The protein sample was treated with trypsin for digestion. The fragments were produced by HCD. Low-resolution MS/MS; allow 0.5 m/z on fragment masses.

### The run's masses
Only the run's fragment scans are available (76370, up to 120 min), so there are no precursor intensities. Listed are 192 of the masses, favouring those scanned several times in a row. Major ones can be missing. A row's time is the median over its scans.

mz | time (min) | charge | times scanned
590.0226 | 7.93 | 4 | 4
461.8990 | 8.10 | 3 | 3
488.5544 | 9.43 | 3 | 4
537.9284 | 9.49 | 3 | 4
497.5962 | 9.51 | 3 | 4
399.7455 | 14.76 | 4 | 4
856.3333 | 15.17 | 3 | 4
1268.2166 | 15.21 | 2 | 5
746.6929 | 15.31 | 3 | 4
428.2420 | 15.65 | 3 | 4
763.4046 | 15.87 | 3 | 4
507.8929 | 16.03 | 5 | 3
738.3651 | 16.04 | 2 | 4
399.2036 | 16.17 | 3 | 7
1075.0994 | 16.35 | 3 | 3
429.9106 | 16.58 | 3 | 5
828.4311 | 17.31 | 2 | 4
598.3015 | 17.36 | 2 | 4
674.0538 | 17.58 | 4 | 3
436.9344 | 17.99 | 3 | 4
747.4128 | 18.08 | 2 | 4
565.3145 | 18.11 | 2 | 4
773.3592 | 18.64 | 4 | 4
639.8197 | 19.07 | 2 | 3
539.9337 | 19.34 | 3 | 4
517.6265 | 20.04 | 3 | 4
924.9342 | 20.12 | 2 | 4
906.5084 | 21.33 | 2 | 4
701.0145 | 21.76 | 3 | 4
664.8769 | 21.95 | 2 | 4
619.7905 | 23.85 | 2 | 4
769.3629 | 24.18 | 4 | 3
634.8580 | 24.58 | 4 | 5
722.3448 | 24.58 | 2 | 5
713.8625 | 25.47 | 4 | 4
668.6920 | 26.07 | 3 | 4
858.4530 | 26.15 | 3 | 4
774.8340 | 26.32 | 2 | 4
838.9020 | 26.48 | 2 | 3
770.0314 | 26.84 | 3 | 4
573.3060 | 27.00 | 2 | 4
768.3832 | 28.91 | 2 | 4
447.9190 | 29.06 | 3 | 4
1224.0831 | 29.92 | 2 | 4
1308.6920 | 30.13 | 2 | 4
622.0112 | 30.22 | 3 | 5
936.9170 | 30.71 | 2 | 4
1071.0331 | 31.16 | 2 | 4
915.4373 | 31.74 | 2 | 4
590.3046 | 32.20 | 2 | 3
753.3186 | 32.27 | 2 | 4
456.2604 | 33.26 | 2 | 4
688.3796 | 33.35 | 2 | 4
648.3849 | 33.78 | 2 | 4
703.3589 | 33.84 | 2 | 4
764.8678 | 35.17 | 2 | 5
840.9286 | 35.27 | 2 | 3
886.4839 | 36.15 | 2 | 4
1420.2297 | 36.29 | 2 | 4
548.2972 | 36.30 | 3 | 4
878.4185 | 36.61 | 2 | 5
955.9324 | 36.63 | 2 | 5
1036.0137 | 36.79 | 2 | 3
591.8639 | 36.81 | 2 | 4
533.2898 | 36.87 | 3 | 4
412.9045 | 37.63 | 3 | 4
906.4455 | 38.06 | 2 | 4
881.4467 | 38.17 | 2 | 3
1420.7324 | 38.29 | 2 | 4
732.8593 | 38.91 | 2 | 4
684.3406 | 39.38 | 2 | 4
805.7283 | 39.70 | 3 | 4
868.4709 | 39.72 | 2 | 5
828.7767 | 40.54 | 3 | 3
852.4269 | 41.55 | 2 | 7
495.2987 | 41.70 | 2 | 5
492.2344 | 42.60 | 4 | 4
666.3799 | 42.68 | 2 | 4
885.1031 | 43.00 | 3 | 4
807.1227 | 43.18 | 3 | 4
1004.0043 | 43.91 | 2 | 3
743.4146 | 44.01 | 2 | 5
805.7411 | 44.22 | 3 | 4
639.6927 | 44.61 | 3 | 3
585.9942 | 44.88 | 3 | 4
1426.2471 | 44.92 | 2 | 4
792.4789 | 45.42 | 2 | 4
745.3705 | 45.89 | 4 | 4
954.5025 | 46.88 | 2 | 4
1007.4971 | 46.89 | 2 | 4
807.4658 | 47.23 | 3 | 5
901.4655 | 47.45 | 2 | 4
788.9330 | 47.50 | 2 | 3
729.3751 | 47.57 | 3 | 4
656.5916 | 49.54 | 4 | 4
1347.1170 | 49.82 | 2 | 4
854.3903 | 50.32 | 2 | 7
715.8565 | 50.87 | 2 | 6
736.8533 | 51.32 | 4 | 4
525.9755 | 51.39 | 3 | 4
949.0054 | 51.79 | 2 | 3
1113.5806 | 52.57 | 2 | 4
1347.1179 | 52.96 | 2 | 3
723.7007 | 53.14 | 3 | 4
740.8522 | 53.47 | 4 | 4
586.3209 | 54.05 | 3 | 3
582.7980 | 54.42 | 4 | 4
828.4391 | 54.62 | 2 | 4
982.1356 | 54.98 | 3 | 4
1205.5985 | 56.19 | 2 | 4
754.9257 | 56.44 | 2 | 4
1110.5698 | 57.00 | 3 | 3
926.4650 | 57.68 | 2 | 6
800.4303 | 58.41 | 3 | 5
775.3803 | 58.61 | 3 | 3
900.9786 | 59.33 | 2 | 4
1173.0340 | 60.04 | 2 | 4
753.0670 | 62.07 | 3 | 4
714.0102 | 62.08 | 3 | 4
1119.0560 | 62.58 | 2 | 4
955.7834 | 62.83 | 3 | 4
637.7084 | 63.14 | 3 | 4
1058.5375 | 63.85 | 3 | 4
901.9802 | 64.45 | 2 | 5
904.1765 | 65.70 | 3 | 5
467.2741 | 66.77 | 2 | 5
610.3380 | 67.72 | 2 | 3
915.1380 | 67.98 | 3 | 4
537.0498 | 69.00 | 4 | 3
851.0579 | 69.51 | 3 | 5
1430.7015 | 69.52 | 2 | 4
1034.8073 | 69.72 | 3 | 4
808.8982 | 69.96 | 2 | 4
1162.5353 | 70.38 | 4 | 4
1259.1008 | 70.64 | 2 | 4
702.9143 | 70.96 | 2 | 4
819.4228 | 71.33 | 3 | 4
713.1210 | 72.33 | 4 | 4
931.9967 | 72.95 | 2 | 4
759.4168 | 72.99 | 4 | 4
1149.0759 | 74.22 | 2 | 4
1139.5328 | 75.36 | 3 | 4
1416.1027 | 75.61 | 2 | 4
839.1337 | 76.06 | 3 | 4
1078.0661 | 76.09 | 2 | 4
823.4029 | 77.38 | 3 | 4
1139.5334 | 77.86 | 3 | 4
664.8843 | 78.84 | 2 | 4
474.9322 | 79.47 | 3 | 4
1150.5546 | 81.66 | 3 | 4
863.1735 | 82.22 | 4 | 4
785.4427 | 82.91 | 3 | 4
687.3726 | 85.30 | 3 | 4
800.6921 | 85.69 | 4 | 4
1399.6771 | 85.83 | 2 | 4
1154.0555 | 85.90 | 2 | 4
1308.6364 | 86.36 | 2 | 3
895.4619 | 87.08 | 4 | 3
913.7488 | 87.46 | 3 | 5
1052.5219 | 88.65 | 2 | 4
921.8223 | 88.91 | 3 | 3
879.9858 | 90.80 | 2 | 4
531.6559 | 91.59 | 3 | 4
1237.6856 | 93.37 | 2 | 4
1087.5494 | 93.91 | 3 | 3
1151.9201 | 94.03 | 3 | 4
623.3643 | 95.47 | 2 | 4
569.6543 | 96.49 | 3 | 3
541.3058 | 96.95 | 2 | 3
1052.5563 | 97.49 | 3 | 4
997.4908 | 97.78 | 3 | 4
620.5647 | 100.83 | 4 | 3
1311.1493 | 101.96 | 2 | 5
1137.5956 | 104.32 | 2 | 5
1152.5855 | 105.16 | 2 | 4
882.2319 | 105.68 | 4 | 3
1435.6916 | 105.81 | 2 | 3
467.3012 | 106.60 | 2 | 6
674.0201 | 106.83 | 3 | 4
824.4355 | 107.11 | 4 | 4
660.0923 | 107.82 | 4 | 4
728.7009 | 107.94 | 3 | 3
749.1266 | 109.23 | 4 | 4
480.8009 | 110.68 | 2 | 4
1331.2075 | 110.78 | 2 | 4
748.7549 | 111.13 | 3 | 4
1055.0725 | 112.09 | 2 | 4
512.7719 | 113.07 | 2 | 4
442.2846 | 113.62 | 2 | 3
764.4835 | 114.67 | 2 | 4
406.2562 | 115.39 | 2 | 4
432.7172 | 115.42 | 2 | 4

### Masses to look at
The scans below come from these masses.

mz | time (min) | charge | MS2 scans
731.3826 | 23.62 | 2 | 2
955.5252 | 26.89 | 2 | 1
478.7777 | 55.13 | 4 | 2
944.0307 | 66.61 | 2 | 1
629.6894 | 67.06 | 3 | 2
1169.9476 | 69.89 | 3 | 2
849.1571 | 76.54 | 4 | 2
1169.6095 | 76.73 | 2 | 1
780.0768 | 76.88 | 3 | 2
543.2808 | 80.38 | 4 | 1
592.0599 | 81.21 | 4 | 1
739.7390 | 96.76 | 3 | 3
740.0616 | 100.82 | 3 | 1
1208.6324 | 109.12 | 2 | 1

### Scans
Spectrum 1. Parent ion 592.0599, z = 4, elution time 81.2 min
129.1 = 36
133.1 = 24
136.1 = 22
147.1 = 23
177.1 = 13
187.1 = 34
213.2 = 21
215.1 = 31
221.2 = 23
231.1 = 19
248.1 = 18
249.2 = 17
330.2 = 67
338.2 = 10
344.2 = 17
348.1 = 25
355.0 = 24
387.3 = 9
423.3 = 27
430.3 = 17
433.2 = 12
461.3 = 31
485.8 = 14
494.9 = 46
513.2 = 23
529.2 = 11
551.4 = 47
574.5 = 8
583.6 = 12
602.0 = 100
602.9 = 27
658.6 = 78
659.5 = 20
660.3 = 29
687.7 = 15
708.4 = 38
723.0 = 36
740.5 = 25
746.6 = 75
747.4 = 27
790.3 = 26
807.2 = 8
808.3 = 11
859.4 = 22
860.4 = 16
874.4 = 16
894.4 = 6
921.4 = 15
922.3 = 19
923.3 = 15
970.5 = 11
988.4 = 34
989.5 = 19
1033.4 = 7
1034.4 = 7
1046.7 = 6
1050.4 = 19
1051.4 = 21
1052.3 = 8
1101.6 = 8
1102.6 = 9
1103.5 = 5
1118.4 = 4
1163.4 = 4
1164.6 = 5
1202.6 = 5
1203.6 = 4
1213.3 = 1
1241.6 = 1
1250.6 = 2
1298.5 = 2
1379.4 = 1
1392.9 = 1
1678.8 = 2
Peak labels: 147.1 -> y1 +K, 248.1 -> y2 +T, 859.4 -> y8, 430.3 -> y8++, 988.4 -> y9 +E, 494.9 -> y9++, 1101.6 -> y10 +L, 551.4 -> y10++, 1202.6 -> y11 +T, 602.0 -> y11++, 658.6 -> y12++ +L, 723.0 -> y13++ +E, 708.4 -> y18+++, 746.6 -> y19+++ +D, 513.2 -> b5, 790.3 -> b7 +YN, 921.4 -> b8 +M, 461.3 -> b8++, 1050.4 -> b9 +E, 1163.4 -> b10 +L, 231.1 -> y2-NH3, 970.5 -> y9-H2O, 1033.4 -> b9-NH3, 894.4 -> b16-H2O++, 129.1 -> b2 or y1-H2O, 330.2 -> y6++ or y3-NH3, 740.5 -> b20+++ or y19-H2O+++, 136.1 -> imm. Y, 989.5 -> y9 isotope, 1203.6 -> y11 isotope
Best candidate: GADLRYNMELTLEEAVRGVTK
Conf.: 0.99

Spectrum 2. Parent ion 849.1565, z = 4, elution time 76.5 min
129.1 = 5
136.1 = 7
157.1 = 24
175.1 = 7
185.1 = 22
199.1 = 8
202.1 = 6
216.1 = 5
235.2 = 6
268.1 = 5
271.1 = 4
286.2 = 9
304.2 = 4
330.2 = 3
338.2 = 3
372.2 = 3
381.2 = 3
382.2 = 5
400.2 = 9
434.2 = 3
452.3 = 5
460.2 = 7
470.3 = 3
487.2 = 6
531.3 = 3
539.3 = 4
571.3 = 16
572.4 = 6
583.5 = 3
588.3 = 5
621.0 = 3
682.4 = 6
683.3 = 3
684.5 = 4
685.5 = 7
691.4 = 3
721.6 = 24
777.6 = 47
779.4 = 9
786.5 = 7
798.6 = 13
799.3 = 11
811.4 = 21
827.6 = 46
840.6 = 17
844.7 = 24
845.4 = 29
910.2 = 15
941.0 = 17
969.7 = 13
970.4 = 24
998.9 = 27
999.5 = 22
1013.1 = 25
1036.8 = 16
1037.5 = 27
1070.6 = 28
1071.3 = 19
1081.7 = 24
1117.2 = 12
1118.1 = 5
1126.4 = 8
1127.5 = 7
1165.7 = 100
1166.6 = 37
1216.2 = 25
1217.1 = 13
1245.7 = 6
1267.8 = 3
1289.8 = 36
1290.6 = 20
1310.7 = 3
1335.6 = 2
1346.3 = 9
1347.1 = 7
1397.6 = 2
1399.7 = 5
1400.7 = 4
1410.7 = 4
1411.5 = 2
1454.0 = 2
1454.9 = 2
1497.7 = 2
Peak labels: 175.1 -> y1 +R, 304.2 -> y2 +E, 202.1 -> y3++ +V, 460.2 -> y4 +G, 588.3 -> y5 +Q, 845.4 -> y7 +AW, 1397.6 -> y11, 1013.1 -> y16++, 1081.7 -> y17++ +H, 721.6 -> y17+++, 1117.2 -> y18++ +A, 1165.7 -> y19++ +P, 1216.2 -> y20++ +T, 811.4 -> y20+++, 1289.8 -> y21++ +F, 1346.3 -> y22++ +I, 1410.7 -> y23++ +E, 941.0 -> y23+++, 1070.6 -> y27+++, 185.1 -> b2 +SP, 286.2 -> b3 +T, 400.2 -> b4 +N, 487.2 -> b5 +S, 1310.7 -> b23++, 571.3 -> y5-NH3, 268.1 -> b3-H2O, 382.2 -> b4-H2O, 470.3 -> b5-NH3, 799.3 -> b8-NH3, 157.1 -> a2 or y1-H2O, 777.6 -> y19+++ or y12++, 998.9 -> b18++ or y25+++, 136.1 -> imm. Y, 572.4 -> y5-NH3 isotope
Best candidate: SPTNSSEIFTPAHEENVRFIYEAWQGVER
Conf.: 0.99

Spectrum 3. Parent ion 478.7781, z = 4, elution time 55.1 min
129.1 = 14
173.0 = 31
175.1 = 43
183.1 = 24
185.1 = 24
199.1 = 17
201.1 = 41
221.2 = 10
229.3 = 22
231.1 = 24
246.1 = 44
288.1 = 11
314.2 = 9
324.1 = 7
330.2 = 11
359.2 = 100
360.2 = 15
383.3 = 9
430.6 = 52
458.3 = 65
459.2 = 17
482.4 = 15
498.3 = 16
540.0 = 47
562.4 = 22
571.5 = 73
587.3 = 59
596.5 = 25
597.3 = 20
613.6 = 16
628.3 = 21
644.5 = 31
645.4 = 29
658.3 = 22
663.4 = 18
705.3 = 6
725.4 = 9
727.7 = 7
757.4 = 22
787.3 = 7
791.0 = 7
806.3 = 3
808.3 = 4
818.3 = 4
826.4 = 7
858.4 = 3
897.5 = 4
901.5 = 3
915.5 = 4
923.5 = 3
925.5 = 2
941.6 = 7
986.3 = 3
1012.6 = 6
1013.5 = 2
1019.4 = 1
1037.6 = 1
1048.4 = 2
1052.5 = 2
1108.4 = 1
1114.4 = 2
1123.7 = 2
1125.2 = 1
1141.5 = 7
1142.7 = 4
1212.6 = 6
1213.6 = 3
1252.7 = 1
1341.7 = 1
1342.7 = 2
Peak labels: 175.1 -> y1 +R, 246.1 -> y2 +A, 359.2 -> y3 +L, 458.3 -> y4 +V, 587.3 -> y5 +E, 658.3 -> y6 +A, 330.2 -> y6++, 383.3 -> b3 +LLR, 498.3 -> b4 +N[+0.9840], 314.2 -> b5++ +K, 725.4 -> b6 +V, 826.4 -> b7 +T, 941.6 -> b8 +D, 1012.6 -> b9 +A, 1141.5 -> b10 +E, 571.5 -> b10++, 628.3 -> b11++ +I, 663.4 -> b12++ +A, 183.1 -> b3-H2O++, 923.5 -> b8-H2O, 562.4 -> b10-H2O++, 199.1 -> a2, 360.2 -> y3 isotope, 459.2 -> y4 isotope, 1013.5 -> b9 isotope, 1142.7 -> b10 isotope
Best candidate: LLRN[+0.9840]KVTDAEIAEVLAR
Conf.: 0.95

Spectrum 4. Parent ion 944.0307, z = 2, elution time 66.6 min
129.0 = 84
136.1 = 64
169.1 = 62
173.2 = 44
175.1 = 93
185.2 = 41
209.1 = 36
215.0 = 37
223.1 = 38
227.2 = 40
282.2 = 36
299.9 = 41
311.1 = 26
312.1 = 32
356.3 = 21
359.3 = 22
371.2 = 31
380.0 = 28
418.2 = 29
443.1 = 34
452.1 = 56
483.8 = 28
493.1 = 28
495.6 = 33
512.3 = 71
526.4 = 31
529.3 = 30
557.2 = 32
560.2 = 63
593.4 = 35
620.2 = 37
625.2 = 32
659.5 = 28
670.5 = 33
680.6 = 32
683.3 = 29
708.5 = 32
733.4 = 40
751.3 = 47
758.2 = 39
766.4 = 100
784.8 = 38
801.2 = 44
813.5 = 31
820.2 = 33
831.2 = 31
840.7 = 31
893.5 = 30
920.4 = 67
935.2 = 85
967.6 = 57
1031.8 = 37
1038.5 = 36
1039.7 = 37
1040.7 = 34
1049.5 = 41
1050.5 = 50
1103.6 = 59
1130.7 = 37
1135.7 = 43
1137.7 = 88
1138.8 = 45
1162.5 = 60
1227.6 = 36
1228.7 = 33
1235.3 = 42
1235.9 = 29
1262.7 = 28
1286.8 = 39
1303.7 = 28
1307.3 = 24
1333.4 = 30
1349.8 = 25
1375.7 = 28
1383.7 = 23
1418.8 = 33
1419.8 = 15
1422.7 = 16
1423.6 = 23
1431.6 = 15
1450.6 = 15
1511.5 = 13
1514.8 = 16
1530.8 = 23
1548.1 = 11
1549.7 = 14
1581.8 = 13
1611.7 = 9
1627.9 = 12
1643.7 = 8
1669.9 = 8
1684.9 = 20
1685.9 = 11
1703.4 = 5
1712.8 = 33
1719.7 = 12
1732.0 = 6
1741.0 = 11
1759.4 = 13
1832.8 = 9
Peak labels: 175.1 -> y1 +R, 920.4 -> y8, 1049.5 -> y9 +E, 1162.5 -> y10 +I, 1375.7 -> y12 +NV, 766.4 -> y13++ +R, 831.2 -> y14++ +E, 227.2 -> b2 +LI, 356.3 -> b3 +E, 512.3 -> b4 +R, 967.6 -> b8, 1137.7 -> b10 +VA, 1418.8 -> b13 +PLA, 1581.8 -> b14 +Y, 1712.8 -> b15 +M, 1514.8 -> y13-NH3, 1643.7 -> y14-NH3, 209.1 -> b2-H2O, 1684.9 -> a15, 935.2 -> p-H2O++, 136.1 -> imm. Y, 1138.8 -> b10 isotope, 1419.8 -> b13 isotope
Best candidate: LIERNVIEVAPLAYMR
Conf.: 0.99

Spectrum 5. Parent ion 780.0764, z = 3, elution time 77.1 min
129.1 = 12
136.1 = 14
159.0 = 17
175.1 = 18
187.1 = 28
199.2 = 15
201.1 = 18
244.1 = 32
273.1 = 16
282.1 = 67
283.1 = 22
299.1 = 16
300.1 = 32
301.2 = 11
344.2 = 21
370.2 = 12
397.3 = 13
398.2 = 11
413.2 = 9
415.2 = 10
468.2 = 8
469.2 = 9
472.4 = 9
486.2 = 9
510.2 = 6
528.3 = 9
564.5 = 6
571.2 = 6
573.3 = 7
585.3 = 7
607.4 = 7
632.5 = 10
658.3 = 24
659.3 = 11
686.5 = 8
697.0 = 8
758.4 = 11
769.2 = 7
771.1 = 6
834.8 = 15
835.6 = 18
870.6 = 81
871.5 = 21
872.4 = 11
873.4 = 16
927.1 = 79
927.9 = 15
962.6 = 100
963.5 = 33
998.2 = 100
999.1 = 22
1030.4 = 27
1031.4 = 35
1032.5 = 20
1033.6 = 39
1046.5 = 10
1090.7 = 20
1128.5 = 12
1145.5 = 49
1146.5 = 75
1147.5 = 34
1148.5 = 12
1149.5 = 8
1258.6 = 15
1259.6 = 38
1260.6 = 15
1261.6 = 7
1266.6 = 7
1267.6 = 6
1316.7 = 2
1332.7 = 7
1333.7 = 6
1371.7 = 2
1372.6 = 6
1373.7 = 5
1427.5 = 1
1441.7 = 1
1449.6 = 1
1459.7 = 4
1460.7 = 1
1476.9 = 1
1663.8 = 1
Peak labels: 175.1 -> y1 +R, 632.5 -> y11++, 697.0 -> y12++ +E, 834.8 -> y14++ +LY, 870.6 -> y15++ +A, 927.1 -> y16++ +I, 962.6 -> y17++ +A, 998.2 -> y18++ +A, 1033.6 -> y19++ +A, 1090.7 -> y20++ +N, 159.0 -> b2 +AS, 273.1 -> b3 +N, 344.2 -> b4 +A, 415.2 -> b5 +A, 486.2 -> b6 +A, 1332.7 -> b14, 528.3 -> y4-NH3, 1046.5 -> y9-NH3, 397.3 -> b5-H2O, 468.2 -> b6-H2O, 469.2 -> b6-NH3, 136.1 -> imm. Y, 1333.7 -> b14 isotope
Best candidate: ASNAAAIALYESLGFNEATIRR
Conf.: 0.99

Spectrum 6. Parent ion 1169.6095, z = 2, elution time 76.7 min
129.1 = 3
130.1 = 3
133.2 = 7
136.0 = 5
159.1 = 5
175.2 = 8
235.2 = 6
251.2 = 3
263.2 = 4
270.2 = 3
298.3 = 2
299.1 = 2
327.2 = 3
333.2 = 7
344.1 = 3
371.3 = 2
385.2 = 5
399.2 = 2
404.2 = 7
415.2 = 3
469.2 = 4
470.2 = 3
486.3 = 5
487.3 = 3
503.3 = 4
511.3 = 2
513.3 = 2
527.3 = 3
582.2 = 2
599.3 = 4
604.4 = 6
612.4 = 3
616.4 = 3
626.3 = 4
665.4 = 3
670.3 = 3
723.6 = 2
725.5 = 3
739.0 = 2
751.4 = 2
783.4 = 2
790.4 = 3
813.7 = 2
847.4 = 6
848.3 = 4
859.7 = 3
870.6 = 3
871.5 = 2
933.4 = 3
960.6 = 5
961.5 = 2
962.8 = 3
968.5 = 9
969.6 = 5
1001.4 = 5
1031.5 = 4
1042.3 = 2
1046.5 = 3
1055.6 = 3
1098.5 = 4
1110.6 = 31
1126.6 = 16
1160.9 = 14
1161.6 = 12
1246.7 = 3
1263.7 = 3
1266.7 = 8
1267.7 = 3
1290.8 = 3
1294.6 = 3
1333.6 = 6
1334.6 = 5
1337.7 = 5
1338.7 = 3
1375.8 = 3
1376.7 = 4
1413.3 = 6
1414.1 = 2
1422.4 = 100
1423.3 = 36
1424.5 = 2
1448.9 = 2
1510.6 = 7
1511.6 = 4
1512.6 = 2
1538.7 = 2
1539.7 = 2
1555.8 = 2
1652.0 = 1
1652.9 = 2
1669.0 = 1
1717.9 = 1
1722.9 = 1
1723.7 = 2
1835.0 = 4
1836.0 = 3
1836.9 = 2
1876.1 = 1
The same neutral mass as scan 5, at another charge and at about the same time. Recurring here: that scan's b2, b4, b5, b6, y1, y15++ and y17++.
Peak labels: 175.2 -> y1 +R, 616.4 -> y5, 859.7 -> y7 +NE, 1263.7 -> y11, 870.6 -> y15++, 962.8 -> y17++ +AI, 159.1 -> b2 +AS, 344.1 -> b4 +NA, 415.2 -> b5 +A, 486.3 -> b6 +A, 670.3 -> b8 +IA, 527.3 -> y4-H2O, 1046.5 -> y9-NH3, 1246.7 -> y11-NH3, 1375.8 -> y12-NH3, 1538.7 -> y13-NH3, 1835.0 -> y16-H2O, 327.2 -> b4-NH3, 469.2 -> b6-NH3, 582.2 -> b7-NH3, 1160.9 -> p-H2O++, 136.0 -> imm. Y, 1539.7 -> y13-NH3 isotope
Best candidate: ASNAAAIALYESLGFNEATIRR
Conf.: 0.90

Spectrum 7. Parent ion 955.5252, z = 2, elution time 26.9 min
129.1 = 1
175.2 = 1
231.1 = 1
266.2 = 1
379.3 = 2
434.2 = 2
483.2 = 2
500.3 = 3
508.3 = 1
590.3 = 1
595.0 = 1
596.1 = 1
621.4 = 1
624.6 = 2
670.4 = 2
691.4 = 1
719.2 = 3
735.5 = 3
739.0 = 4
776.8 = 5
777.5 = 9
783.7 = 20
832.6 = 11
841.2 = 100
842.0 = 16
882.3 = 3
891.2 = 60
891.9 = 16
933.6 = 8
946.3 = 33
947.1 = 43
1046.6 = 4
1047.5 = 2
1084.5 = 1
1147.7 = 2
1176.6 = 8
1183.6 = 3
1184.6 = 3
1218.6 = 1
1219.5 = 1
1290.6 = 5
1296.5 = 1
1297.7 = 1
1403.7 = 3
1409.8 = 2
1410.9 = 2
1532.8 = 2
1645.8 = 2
Peak labels: 434.2 -> y3 +WTK, 590.3 -> y4 +R, 691.4 -> y5 +T, 1046.6 -> y9, 1183.6 -> y10 +H, 783.7 -> y13++ +RLI, 841.2 -> y14++ +D, 500.3 -> b4, 1147.7 -> b10, 882.3 -> b15++, 483.2 -> b4-NH3, 946.3 -> p-H2O++, 1047.5 -> y9 isotope, 1184.6 -> y10 isotope
Best candidate: IDDRLIHGQVATRWTK via the M+1 peak
Conf.: 0.99

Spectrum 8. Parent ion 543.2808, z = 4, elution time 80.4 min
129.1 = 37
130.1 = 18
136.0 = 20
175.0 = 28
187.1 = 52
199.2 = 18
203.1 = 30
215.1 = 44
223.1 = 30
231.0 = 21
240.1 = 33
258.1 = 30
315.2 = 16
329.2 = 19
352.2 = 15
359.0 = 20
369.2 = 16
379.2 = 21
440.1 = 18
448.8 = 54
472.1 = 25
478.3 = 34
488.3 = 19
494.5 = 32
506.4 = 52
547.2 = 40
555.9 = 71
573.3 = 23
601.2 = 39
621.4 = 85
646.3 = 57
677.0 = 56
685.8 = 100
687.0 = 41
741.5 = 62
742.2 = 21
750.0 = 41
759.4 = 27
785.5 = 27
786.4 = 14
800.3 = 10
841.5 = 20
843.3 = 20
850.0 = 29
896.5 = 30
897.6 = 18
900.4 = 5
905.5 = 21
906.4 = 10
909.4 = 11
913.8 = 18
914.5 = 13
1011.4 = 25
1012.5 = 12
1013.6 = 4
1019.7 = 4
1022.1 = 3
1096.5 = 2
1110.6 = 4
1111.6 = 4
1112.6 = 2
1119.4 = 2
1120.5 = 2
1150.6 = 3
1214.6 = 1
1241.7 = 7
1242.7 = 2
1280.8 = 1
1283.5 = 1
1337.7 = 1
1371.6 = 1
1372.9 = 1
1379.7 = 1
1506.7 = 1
Peak labels: 175.0 -> y1 +R, 547.2 -> y4 +MKL, 646.3 -> y5 +V, 759.4 -> y6 +L, 896.5 -> y7 +H, 448.8 -> y7++, 1011.4 -> y8 +D, 506.4 -> y8++, 1110.6 -> y9 +V, 555.9 -> y9++, 1241.7 -> y10 +M, 621.4 -> y10++, 685.8 -> y11++ +E, 750.0 -> y12++ +Q, 785.5 -> y13++ +A, 850.0 -> y14++ +E, 913.8 -> y15++ +Q, 215.1 -> b2 +IT, 472.1 -> b4 +EQ, 601.2 -> b5 +E, 800.3 -> b7 +AQ, 677.0 -> y11-H2O++, 187.1 -> a2, 897.6 -> y7 isotope, 1012.5 -> y8 isotope, 1242.7 -> y10 isotope
Best candidate: ITEQEAQEMVDHLVMKLR
Conf.: 0.99

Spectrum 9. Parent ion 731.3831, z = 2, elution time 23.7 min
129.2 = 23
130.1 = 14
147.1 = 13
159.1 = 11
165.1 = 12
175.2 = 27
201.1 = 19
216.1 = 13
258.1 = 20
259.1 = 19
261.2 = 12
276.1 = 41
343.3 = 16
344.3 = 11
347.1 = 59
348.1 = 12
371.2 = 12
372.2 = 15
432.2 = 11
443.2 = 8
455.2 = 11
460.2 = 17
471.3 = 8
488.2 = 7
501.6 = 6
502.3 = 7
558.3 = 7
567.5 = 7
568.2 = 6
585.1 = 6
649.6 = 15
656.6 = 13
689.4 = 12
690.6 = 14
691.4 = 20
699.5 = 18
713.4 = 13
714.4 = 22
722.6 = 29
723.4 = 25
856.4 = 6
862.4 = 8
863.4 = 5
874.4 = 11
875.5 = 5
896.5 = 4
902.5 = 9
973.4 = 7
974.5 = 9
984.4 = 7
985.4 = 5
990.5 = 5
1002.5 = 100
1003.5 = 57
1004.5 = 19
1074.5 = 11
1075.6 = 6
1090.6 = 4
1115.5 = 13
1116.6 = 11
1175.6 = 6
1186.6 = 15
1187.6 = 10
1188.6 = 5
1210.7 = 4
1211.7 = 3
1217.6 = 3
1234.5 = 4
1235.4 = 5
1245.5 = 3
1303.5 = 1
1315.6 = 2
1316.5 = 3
Peak labels: 147.1 -> y1 +K, 1002.5 -> y9, 460.2 -> b4, 902.5 -> b8, 1315.6 -> b12, 984.4 -> y9-H2O, 443.2 -> b4-NH3, 432.2 -> a4, 874.4 -> a8, 258.1 -> y2-H2O or b2-H2O, 276.1 -> y2 or b2, 347.1 -> y3 or b3, 1115.5 -> b10 or y10, 1186.6 -> b11 or y11, 722.6 -> p-H2O++, 1003.5 -> y9 isotope
Best candidate: M[+15.9949]QAIPMTLRGAEK
Conf.: 0.99

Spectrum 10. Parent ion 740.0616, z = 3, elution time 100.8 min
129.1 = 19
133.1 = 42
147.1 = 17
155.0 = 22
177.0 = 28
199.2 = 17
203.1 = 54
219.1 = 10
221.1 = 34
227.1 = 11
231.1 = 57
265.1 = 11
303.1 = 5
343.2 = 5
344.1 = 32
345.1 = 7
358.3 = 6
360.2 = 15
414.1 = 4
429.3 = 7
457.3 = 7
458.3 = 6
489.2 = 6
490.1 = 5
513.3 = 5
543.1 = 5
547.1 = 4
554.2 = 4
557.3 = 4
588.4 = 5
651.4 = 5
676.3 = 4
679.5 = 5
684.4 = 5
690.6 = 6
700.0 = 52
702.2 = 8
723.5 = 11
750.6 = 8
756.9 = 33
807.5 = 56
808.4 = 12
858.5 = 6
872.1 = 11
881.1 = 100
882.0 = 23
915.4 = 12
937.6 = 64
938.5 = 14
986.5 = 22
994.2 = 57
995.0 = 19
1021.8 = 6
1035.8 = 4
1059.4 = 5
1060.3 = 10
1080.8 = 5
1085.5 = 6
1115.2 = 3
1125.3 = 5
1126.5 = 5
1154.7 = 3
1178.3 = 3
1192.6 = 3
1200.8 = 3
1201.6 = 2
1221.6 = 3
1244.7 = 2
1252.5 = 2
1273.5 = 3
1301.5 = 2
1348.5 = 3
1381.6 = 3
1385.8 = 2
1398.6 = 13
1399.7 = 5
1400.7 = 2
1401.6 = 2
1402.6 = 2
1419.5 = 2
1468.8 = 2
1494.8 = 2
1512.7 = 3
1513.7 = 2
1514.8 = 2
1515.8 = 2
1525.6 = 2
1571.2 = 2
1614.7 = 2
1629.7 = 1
Peak labels: 147.1 -> y1 +K, 303.1 -> y3 +GV, 360.2 -> y4 +G, 489.2 -> y5 +E, 588.4 -> y6 +V, 986.5 -> y9 +ERL, 1085.5 -> y10 +V, 651.4 -> y12++ +TD, 1398.6 -> y13 +P, 700.0 -> y13++, 1512.7 -> y14 +N, 756.9 -> y14++, 807.5 -> y15++ +T, 881.1 -> y16++ +F, 937.6 -> y17++ +L, 994.2 -> y18++ +L, 231.1 -> b2 +VM, 344.1 -> b3 +L, 457.3 -> b4 +L, 129.1 -> y1-H2O, 343.2 -> y4-NH3, 872.1 -> y16-H2O++, 203.1 -> a2, 1399.7 -> y13 isotope, 1513.7 -> y14 isotope
Best candidate: VMLLFTNPTDVERLVEGGVK via the M+1 peak
Conf.: 0.60
Lower-ranked matches: VMLLFTN[+0.9840]PTDVERLVEGGVK, probability 0.10; VMLLFTN[+0.9840]PTDVERIVEGGVK, probability 0.10; none of these, probability 0.20

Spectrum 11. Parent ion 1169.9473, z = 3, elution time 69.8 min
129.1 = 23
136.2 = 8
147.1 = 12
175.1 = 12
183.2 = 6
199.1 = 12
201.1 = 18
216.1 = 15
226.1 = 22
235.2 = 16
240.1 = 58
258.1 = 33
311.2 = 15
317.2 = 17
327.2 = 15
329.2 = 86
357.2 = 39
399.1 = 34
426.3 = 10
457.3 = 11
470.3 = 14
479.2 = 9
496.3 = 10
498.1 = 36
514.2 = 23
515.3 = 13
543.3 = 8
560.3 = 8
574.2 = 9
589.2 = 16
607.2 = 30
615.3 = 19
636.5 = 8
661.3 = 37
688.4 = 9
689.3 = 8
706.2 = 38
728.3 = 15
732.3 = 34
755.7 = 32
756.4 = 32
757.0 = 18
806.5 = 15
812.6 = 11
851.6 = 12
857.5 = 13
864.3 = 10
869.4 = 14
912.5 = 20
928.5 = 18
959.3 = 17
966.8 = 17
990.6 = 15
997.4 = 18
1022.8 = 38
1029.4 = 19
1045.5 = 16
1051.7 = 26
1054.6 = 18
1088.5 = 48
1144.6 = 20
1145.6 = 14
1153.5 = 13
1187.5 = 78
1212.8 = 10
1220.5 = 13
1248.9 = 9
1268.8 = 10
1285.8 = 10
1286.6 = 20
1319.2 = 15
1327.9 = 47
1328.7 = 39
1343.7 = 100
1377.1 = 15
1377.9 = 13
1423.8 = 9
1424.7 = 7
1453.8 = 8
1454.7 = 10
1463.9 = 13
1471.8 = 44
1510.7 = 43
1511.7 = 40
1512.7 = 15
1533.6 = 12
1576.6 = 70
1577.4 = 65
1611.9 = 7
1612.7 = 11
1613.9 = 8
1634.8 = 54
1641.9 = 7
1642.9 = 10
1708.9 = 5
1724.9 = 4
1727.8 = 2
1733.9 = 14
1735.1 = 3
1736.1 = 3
Peak labels: 147.1 -> y1 +K, 457.3 -> y4 +PVN, 514.2 -> y5 +G, 615.3 -> y6 +T, 728.3 -> y7 +L, 857.5 -> y8 +E, 928.5 -> y9 +A, 1029.4 -> y10 +T, 1285.8 -> y12 +QQ, 1510.7 -> y14 +PQ, 1611.9 -> y15 +T, 806.5 -> y15++, 1724.9 -> y16 +L, 1144.6 -> y21++, 1327.9 -> y25++, 1377.1 -> y26++ +V, 1576.6 -> y30++, 201.1 -> b2 +LS, 258.1 -> b3 +G, 357.2 -> b4 +V, 1220.5 -> b13, 129.1 -> y1-H2O, 496.3 -> y5-H2O, 183.2 -> b2-H2O, 240.1 -> b3-H2O, 426.3 -> a5, 990.6 -> b20-H2O++ or b11-H2O, 136.2 -> imm. Y, 1511.7 -> y14 isotope
Best candidate: LSGVPEGDVPGLVKGNTYLTPQQQTAELTGPVNK
Conf.: 0.99

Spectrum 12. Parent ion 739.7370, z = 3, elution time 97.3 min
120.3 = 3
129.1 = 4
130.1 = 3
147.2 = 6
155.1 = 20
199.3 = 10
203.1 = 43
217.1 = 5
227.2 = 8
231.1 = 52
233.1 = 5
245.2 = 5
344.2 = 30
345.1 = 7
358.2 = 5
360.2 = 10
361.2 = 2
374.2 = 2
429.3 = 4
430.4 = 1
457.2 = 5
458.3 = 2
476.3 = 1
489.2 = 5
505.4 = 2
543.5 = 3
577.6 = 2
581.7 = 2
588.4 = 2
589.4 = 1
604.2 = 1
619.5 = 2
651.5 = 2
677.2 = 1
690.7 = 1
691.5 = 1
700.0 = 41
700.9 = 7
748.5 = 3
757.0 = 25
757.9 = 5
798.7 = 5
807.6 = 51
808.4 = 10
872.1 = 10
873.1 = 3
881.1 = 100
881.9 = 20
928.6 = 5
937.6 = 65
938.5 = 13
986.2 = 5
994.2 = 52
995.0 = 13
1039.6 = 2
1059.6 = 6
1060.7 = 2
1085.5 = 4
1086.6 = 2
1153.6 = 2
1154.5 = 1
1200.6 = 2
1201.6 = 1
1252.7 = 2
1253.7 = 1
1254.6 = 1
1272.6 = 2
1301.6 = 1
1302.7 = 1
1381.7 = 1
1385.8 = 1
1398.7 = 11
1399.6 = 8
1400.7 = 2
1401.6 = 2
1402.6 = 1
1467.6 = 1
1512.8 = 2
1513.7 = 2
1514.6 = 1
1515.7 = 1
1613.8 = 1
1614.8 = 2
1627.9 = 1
Peak labels: 147.2 -> y1 +K, 360.2 -> y4 +GGV, 489.2 -> y5 +E, 245.2 -> y5++, 1085.5 -> y10, 543.5 -> y10++, 1200.6 -> y11 +D, 651.5 -> y12++ +T, 1398.7 -> y13 +P, 700.0 -> y13++, 1512.8 -> y14 +N, 757.0 -> y14++, 807.6 -> y15++ +T, 881.1 -> y16++ +F, 937.6 -> y17++ +L, 994.2 -> y18++ +L, 1059.6 -> y19++ +M, 231.1 -> b2 +VM, 344.2 -> b3 +L, 457.2 -> b4 +L, 129.1 -> y1-H2O, 872.1 -> y16-H2O++, 928.6 -> y17-H2O++, 203.1 -> a2, 361.2 -> y4 isotope, 1086.6 -> y10 isotope, 1201.6 -> y11 isotope, 1399.6 -> y13 isotope, 1513.7 -> y14 isotope
Best candidate: VMLLFTNPTDVERLVEGGVK
Conf.: 0.50
Lower-ranked matches: VMLLFTNPTDVERIVEGGVK, probability 0.50

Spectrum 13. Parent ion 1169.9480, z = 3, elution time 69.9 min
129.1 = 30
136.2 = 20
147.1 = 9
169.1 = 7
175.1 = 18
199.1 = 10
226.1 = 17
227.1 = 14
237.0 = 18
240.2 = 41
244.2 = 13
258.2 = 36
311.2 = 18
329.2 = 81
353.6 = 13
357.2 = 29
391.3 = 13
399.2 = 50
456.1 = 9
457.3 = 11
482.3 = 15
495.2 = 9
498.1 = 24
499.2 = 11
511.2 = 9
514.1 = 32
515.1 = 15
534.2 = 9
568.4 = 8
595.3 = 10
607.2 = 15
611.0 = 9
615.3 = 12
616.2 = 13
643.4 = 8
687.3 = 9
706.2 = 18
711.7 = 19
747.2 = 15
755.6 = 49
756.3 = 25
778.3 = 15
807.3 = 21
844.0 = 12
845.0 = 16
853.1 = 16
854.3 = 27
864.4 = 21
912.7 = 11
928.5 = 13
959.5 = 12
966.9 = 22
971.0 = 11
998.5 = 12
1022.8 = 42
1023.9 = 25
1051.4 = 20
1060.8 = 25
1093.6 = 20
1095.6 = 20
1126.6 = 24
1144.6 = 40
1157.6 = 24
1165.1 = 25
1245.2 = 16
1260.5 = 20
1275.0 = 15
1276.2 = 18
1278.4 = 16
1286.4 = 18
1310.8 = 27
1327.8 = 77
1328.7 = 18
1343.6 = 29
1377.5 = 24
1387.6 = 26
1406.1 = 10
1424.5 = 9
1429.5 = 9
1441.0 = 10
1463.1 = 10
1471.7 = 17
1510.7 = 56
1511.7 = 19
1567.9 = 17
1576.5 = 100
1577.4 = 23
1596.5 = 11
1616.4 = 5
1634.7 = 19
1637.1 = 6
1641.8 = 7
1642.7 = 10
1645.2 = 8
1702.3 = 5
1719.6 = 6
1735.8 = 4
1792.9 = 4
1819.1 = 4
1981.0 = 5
Same precursor as scan 11 and at about the same time. Shared peaks include scan 11's y5, y6, y9, y14, y21++, y25++, y26++ and y30++.
Peak labels: 147.1 -> y1 +K, 457.3 -> y4 +PVN, 514.1 -> y5 +G, 615.3 -> y6 +T, 928.5 -> y9 +AEL, 1157.6 -> y11 +QT, 643.4 -> y12++ +Q, 1510.7 -> y14 +PQ, 1144.6 -> y21++, 1327.8 -> y25++, 1377.5 -> y26++ +V, 1463.1 -> y28++ +GD, 1576.5 -> y30++ +PE, 258.2 -> b3 +LSG, 357.2 -> b4 +V, 854.3 -> b9, 129.1 -> y1-H2O, 244.2 -> y2-NH3, 240.2 -> b3-H2O, 1981.0 -> b20-NH3, 329.2 -> a4, 755.6 -> b8 or y14++, 136.2 -> imm. Y, 1511.7 -> y14 isotope
Best candidate: LSGVPEGDVPGLVKGNTYLTPQQQTAELTGPVNK
Conf.: 0.90

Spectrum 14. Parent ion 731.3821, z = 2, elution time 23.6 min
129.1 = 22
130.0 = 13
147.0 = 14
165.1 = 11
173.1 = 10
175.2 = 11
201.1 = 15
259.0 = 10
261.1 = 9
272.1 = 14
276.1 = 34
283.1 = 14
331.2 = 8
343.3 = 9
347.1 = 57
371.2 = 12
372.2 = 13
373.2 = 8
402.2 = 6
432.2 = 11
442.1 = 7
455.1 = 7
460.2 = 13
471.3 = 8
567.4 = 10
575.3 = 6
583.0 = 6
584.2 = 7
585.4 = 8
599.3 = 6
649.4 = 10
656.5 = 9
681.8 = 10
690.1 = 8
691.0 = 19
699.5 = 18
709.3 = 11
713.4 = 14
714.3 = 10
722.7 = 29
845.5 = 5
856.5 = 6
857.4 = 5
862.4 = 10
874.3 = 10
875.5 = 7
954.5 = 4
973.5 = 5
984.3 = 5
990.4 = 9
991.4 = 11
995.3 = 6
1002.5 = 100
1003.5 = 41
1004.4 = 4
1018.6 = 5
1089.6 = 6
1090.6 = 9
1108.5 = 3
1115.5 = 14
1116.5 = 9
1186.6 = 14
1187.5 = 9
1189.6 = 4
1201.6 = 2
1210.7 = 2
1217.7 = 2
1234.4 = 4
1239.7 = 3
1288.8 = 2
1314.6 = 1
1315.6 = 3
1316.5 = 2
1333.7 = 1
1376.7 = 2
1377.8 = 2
Same precursor as scan 9 and at about the same time. Recurring here: that scan's b4, b12, y1 and y9.
Peak labels: 147.0 -> y1 +K, 276.1 -> y2 +E, 1002.5 -> y9, 1314.6 -> y12 +QAI, 460.2 -> b4, 1315.6 -> b12, 129.1 -> y1-H2O, 442.1 -> b4-H2O, 432.2 -> a4, 259.0 -> b2-NH3 or y2-NH3, 347.1 -> y3 or b3, 1115.5 -> y10 or b10, 1186.6 -> b11 or y11, 1003.5 -> y9 isotope, 1316.5 -> b12 isotope
Best candidate: M[+15.9949]QAIPMTLRGAEK
Conf.: 0.99

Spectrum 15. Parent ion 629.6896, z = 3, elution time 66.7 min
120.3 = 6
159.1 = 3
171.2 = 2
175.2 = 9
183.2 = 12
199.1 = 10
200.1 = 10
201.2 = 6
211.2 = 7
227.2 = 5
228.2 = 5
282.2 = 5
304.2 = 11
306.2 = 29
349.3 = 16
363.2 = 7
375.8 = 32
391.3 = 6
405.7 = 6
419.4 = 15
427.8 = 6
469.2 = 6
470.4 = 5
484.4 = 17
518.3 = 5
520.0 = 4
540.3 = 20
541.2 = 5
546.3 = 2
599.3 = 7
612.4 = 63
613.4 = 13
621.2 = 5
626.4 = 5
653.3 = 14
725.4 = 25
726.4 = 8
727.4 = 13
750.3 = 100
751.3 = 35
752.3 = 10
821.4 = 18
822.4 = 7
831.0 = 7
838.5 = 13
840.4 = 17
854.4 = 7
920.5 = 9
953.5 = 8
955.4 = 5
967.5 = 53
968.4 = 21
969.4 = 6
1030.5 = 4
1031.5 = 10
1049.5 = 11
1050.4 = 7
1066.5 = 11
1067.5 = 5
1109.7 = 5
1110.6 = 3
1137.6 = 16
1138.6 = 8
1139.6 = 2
The same neutral mass as scan 4, at another charge and at about the same time. The peaks in common include scan 4's b2, b8, b10, y1, y8, y9 and y14++.
Peak labels: 175.2 -> y1 +R, 306.2 -> y2 +M, 469.2 -> y3 +Y, 540.3 -> y4 +A, 653.3 -> y5 +L, 750.3 -> y6 +P, 375.8 -> y6++, 821.4 -> y7 +A, 920.5 -> y8 +V, 1049.5 -> y9 +E, 831.0 -> y14++, 227.2 -> b2 +LI, 626.4 -> b5 +ERN, 725.4 -> b6 +V, 363.2 -> b6++, 838.5 -> b7 +I, 967.5 -> b8 +E, 484.4 -> b8++, 1066.5 -> b9 +V, 1137.6 -> b10 +A, 1031.5 -> y9-H2O, 199.1 -> a2, 541.2 -> y4 isotope, 726.4 -> b6 isotope, 751.3 -> y6 isotope, 822.4 -> y7 isotope, 968.4 -> b8 isotope, 1050.4 -> y9 isotope, 1067.5 -> b9 isotope, 1138.6 -> b10 isotope
Best candidate: LIERNVIEVAPLAYMR
Conf.: 0.99

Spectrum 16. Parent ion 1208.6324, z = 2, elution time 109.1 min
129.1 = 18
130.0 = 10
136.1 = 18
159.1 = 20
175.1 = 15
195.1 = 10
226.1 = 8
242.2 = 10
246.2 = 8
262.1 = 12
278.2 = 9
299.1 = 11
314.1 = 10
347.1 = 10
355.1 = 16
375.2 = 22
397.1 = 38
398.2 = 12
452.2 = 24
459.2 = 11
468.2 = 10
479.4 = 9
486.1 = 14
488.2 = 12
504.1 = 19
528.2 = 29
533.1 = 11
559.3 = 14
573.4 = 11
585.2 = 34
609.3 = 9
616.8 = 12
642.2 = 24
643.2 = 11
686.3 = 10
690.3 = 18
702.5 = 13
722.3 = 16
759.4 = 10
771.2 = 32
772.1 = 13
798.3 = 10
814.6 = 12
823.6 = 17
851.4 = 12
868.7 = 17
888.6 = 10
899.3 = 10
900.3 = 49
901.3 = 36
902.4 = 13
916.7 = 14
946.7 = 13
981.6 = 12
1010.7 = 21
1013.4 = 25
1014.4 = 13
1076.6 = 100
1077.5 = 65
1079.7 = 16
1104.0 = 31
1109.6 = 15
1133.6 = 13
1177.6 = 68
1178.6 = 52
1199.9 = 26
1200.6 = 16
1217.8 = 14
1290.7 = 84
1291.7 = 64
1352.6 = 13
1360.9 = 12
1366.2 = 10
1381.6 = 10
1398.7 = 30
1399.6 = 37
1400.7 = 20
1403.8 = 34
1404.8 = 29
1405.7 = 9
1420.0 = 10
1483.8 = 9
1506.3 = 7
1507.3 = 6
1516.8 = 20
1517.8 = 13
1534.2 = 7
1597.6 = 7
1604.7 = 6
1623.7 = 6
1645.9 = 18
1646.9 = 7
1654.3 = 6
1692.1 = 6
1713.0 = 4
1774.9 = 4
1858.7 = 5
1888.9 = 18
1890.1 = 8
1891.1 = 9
Peak labels: 175.1 -> y1 +R, 262.1 -> y2 +S, 375.2 -> y3 +L, 488.2 -> y4 +L, 559.3 -> y5 +A, 722.3 -> y6 +Y, 851.4 -> y7 +E, 1076.6 -> y9 +PK, 1177.6 -> y10 +T, 1290.7 -> y11 +L, 1403.8 -> y12 +I, 702.5 -> y12++, 1516.8 -> y13 +L, 1645.9 -> y14 +E, 823.6 -> y14++, 1774.9 -> y15 +E, 916.7 -> y16++ +G, 1888.9 -> y17 +G, 1010.7 -> y18++ +M, 1104.0 -> y19++ +W, 397.1 -> b3 +[-17.0265]-QVW, 528.2 -> b4 +M, 585.2 -> b5 +G, 642.2 -> b6 +G, 771.2 -> b7 +E, 900.3 -> b8 +E, 1013.4 -> b9 +L, 136.1 -> imm. Y, 159.1 -> imm. W, 398.2 -> b3 isotope, 643.2 -> b6 isotope, 772.1 -> b7 isotope, 901.3 -> b8 isotope, 1014.4 -> b9 isotope, 1077.5 -> y9 isotope, 1178.6 -> y10 isotope, 1291.7 -> y11 isotope, 1404.8 -> y12 isotope, 1517.8 -> y13 isotope, 1646.9 -> y14 isotope, 1890.1 -> y17 isotope
Best candidate: [-17.0265]-QVWMGGEELILTPKEYALLSR
Conf.: 0.99

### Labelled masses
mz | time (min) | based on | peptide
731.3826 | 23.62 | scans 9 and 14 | M[+15.9949]QAIPMTLRGAEK
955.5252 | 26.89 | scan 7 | IDDRLIHGQVATRWTK via the M+1 peak
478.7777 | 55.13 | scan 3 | LLRN[+0.9840]KVTDAEIAEVLAR
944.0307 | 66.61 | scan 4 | LIERNVIEVAPLAYMR
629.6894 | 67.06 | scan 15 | LIERNVIEVAPLAYMR
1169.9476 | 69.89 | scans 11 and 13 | LSGVPEGDVPGLVKGNTYLTPQQQTAELTGPVNK
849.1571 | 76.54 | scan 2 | SPTNSSEIFTPAHEENVRFIYEAWQGVER
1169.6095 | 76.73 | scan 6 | ASNAAAIALYESLGFNEATIRR
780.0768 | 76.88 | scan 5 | ASNAAAIALYESLGFNEATIRR
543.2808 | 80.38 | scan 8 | ITEQEAQEMVDHLVMKLR
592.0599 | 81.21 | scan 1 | GADLRYNMELTLEEAVRGVTK
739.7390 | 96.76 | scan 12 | VMLLFTNPTDVERLVEGGVK (I or L uncertain)
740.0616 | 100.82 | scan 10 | VMLLFTNPTDVERLVEGGVK via the M+1 peak (uncertain)
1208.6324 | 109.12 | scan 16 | [-17.0265]-QVWMGGEELILTPKEYALLSR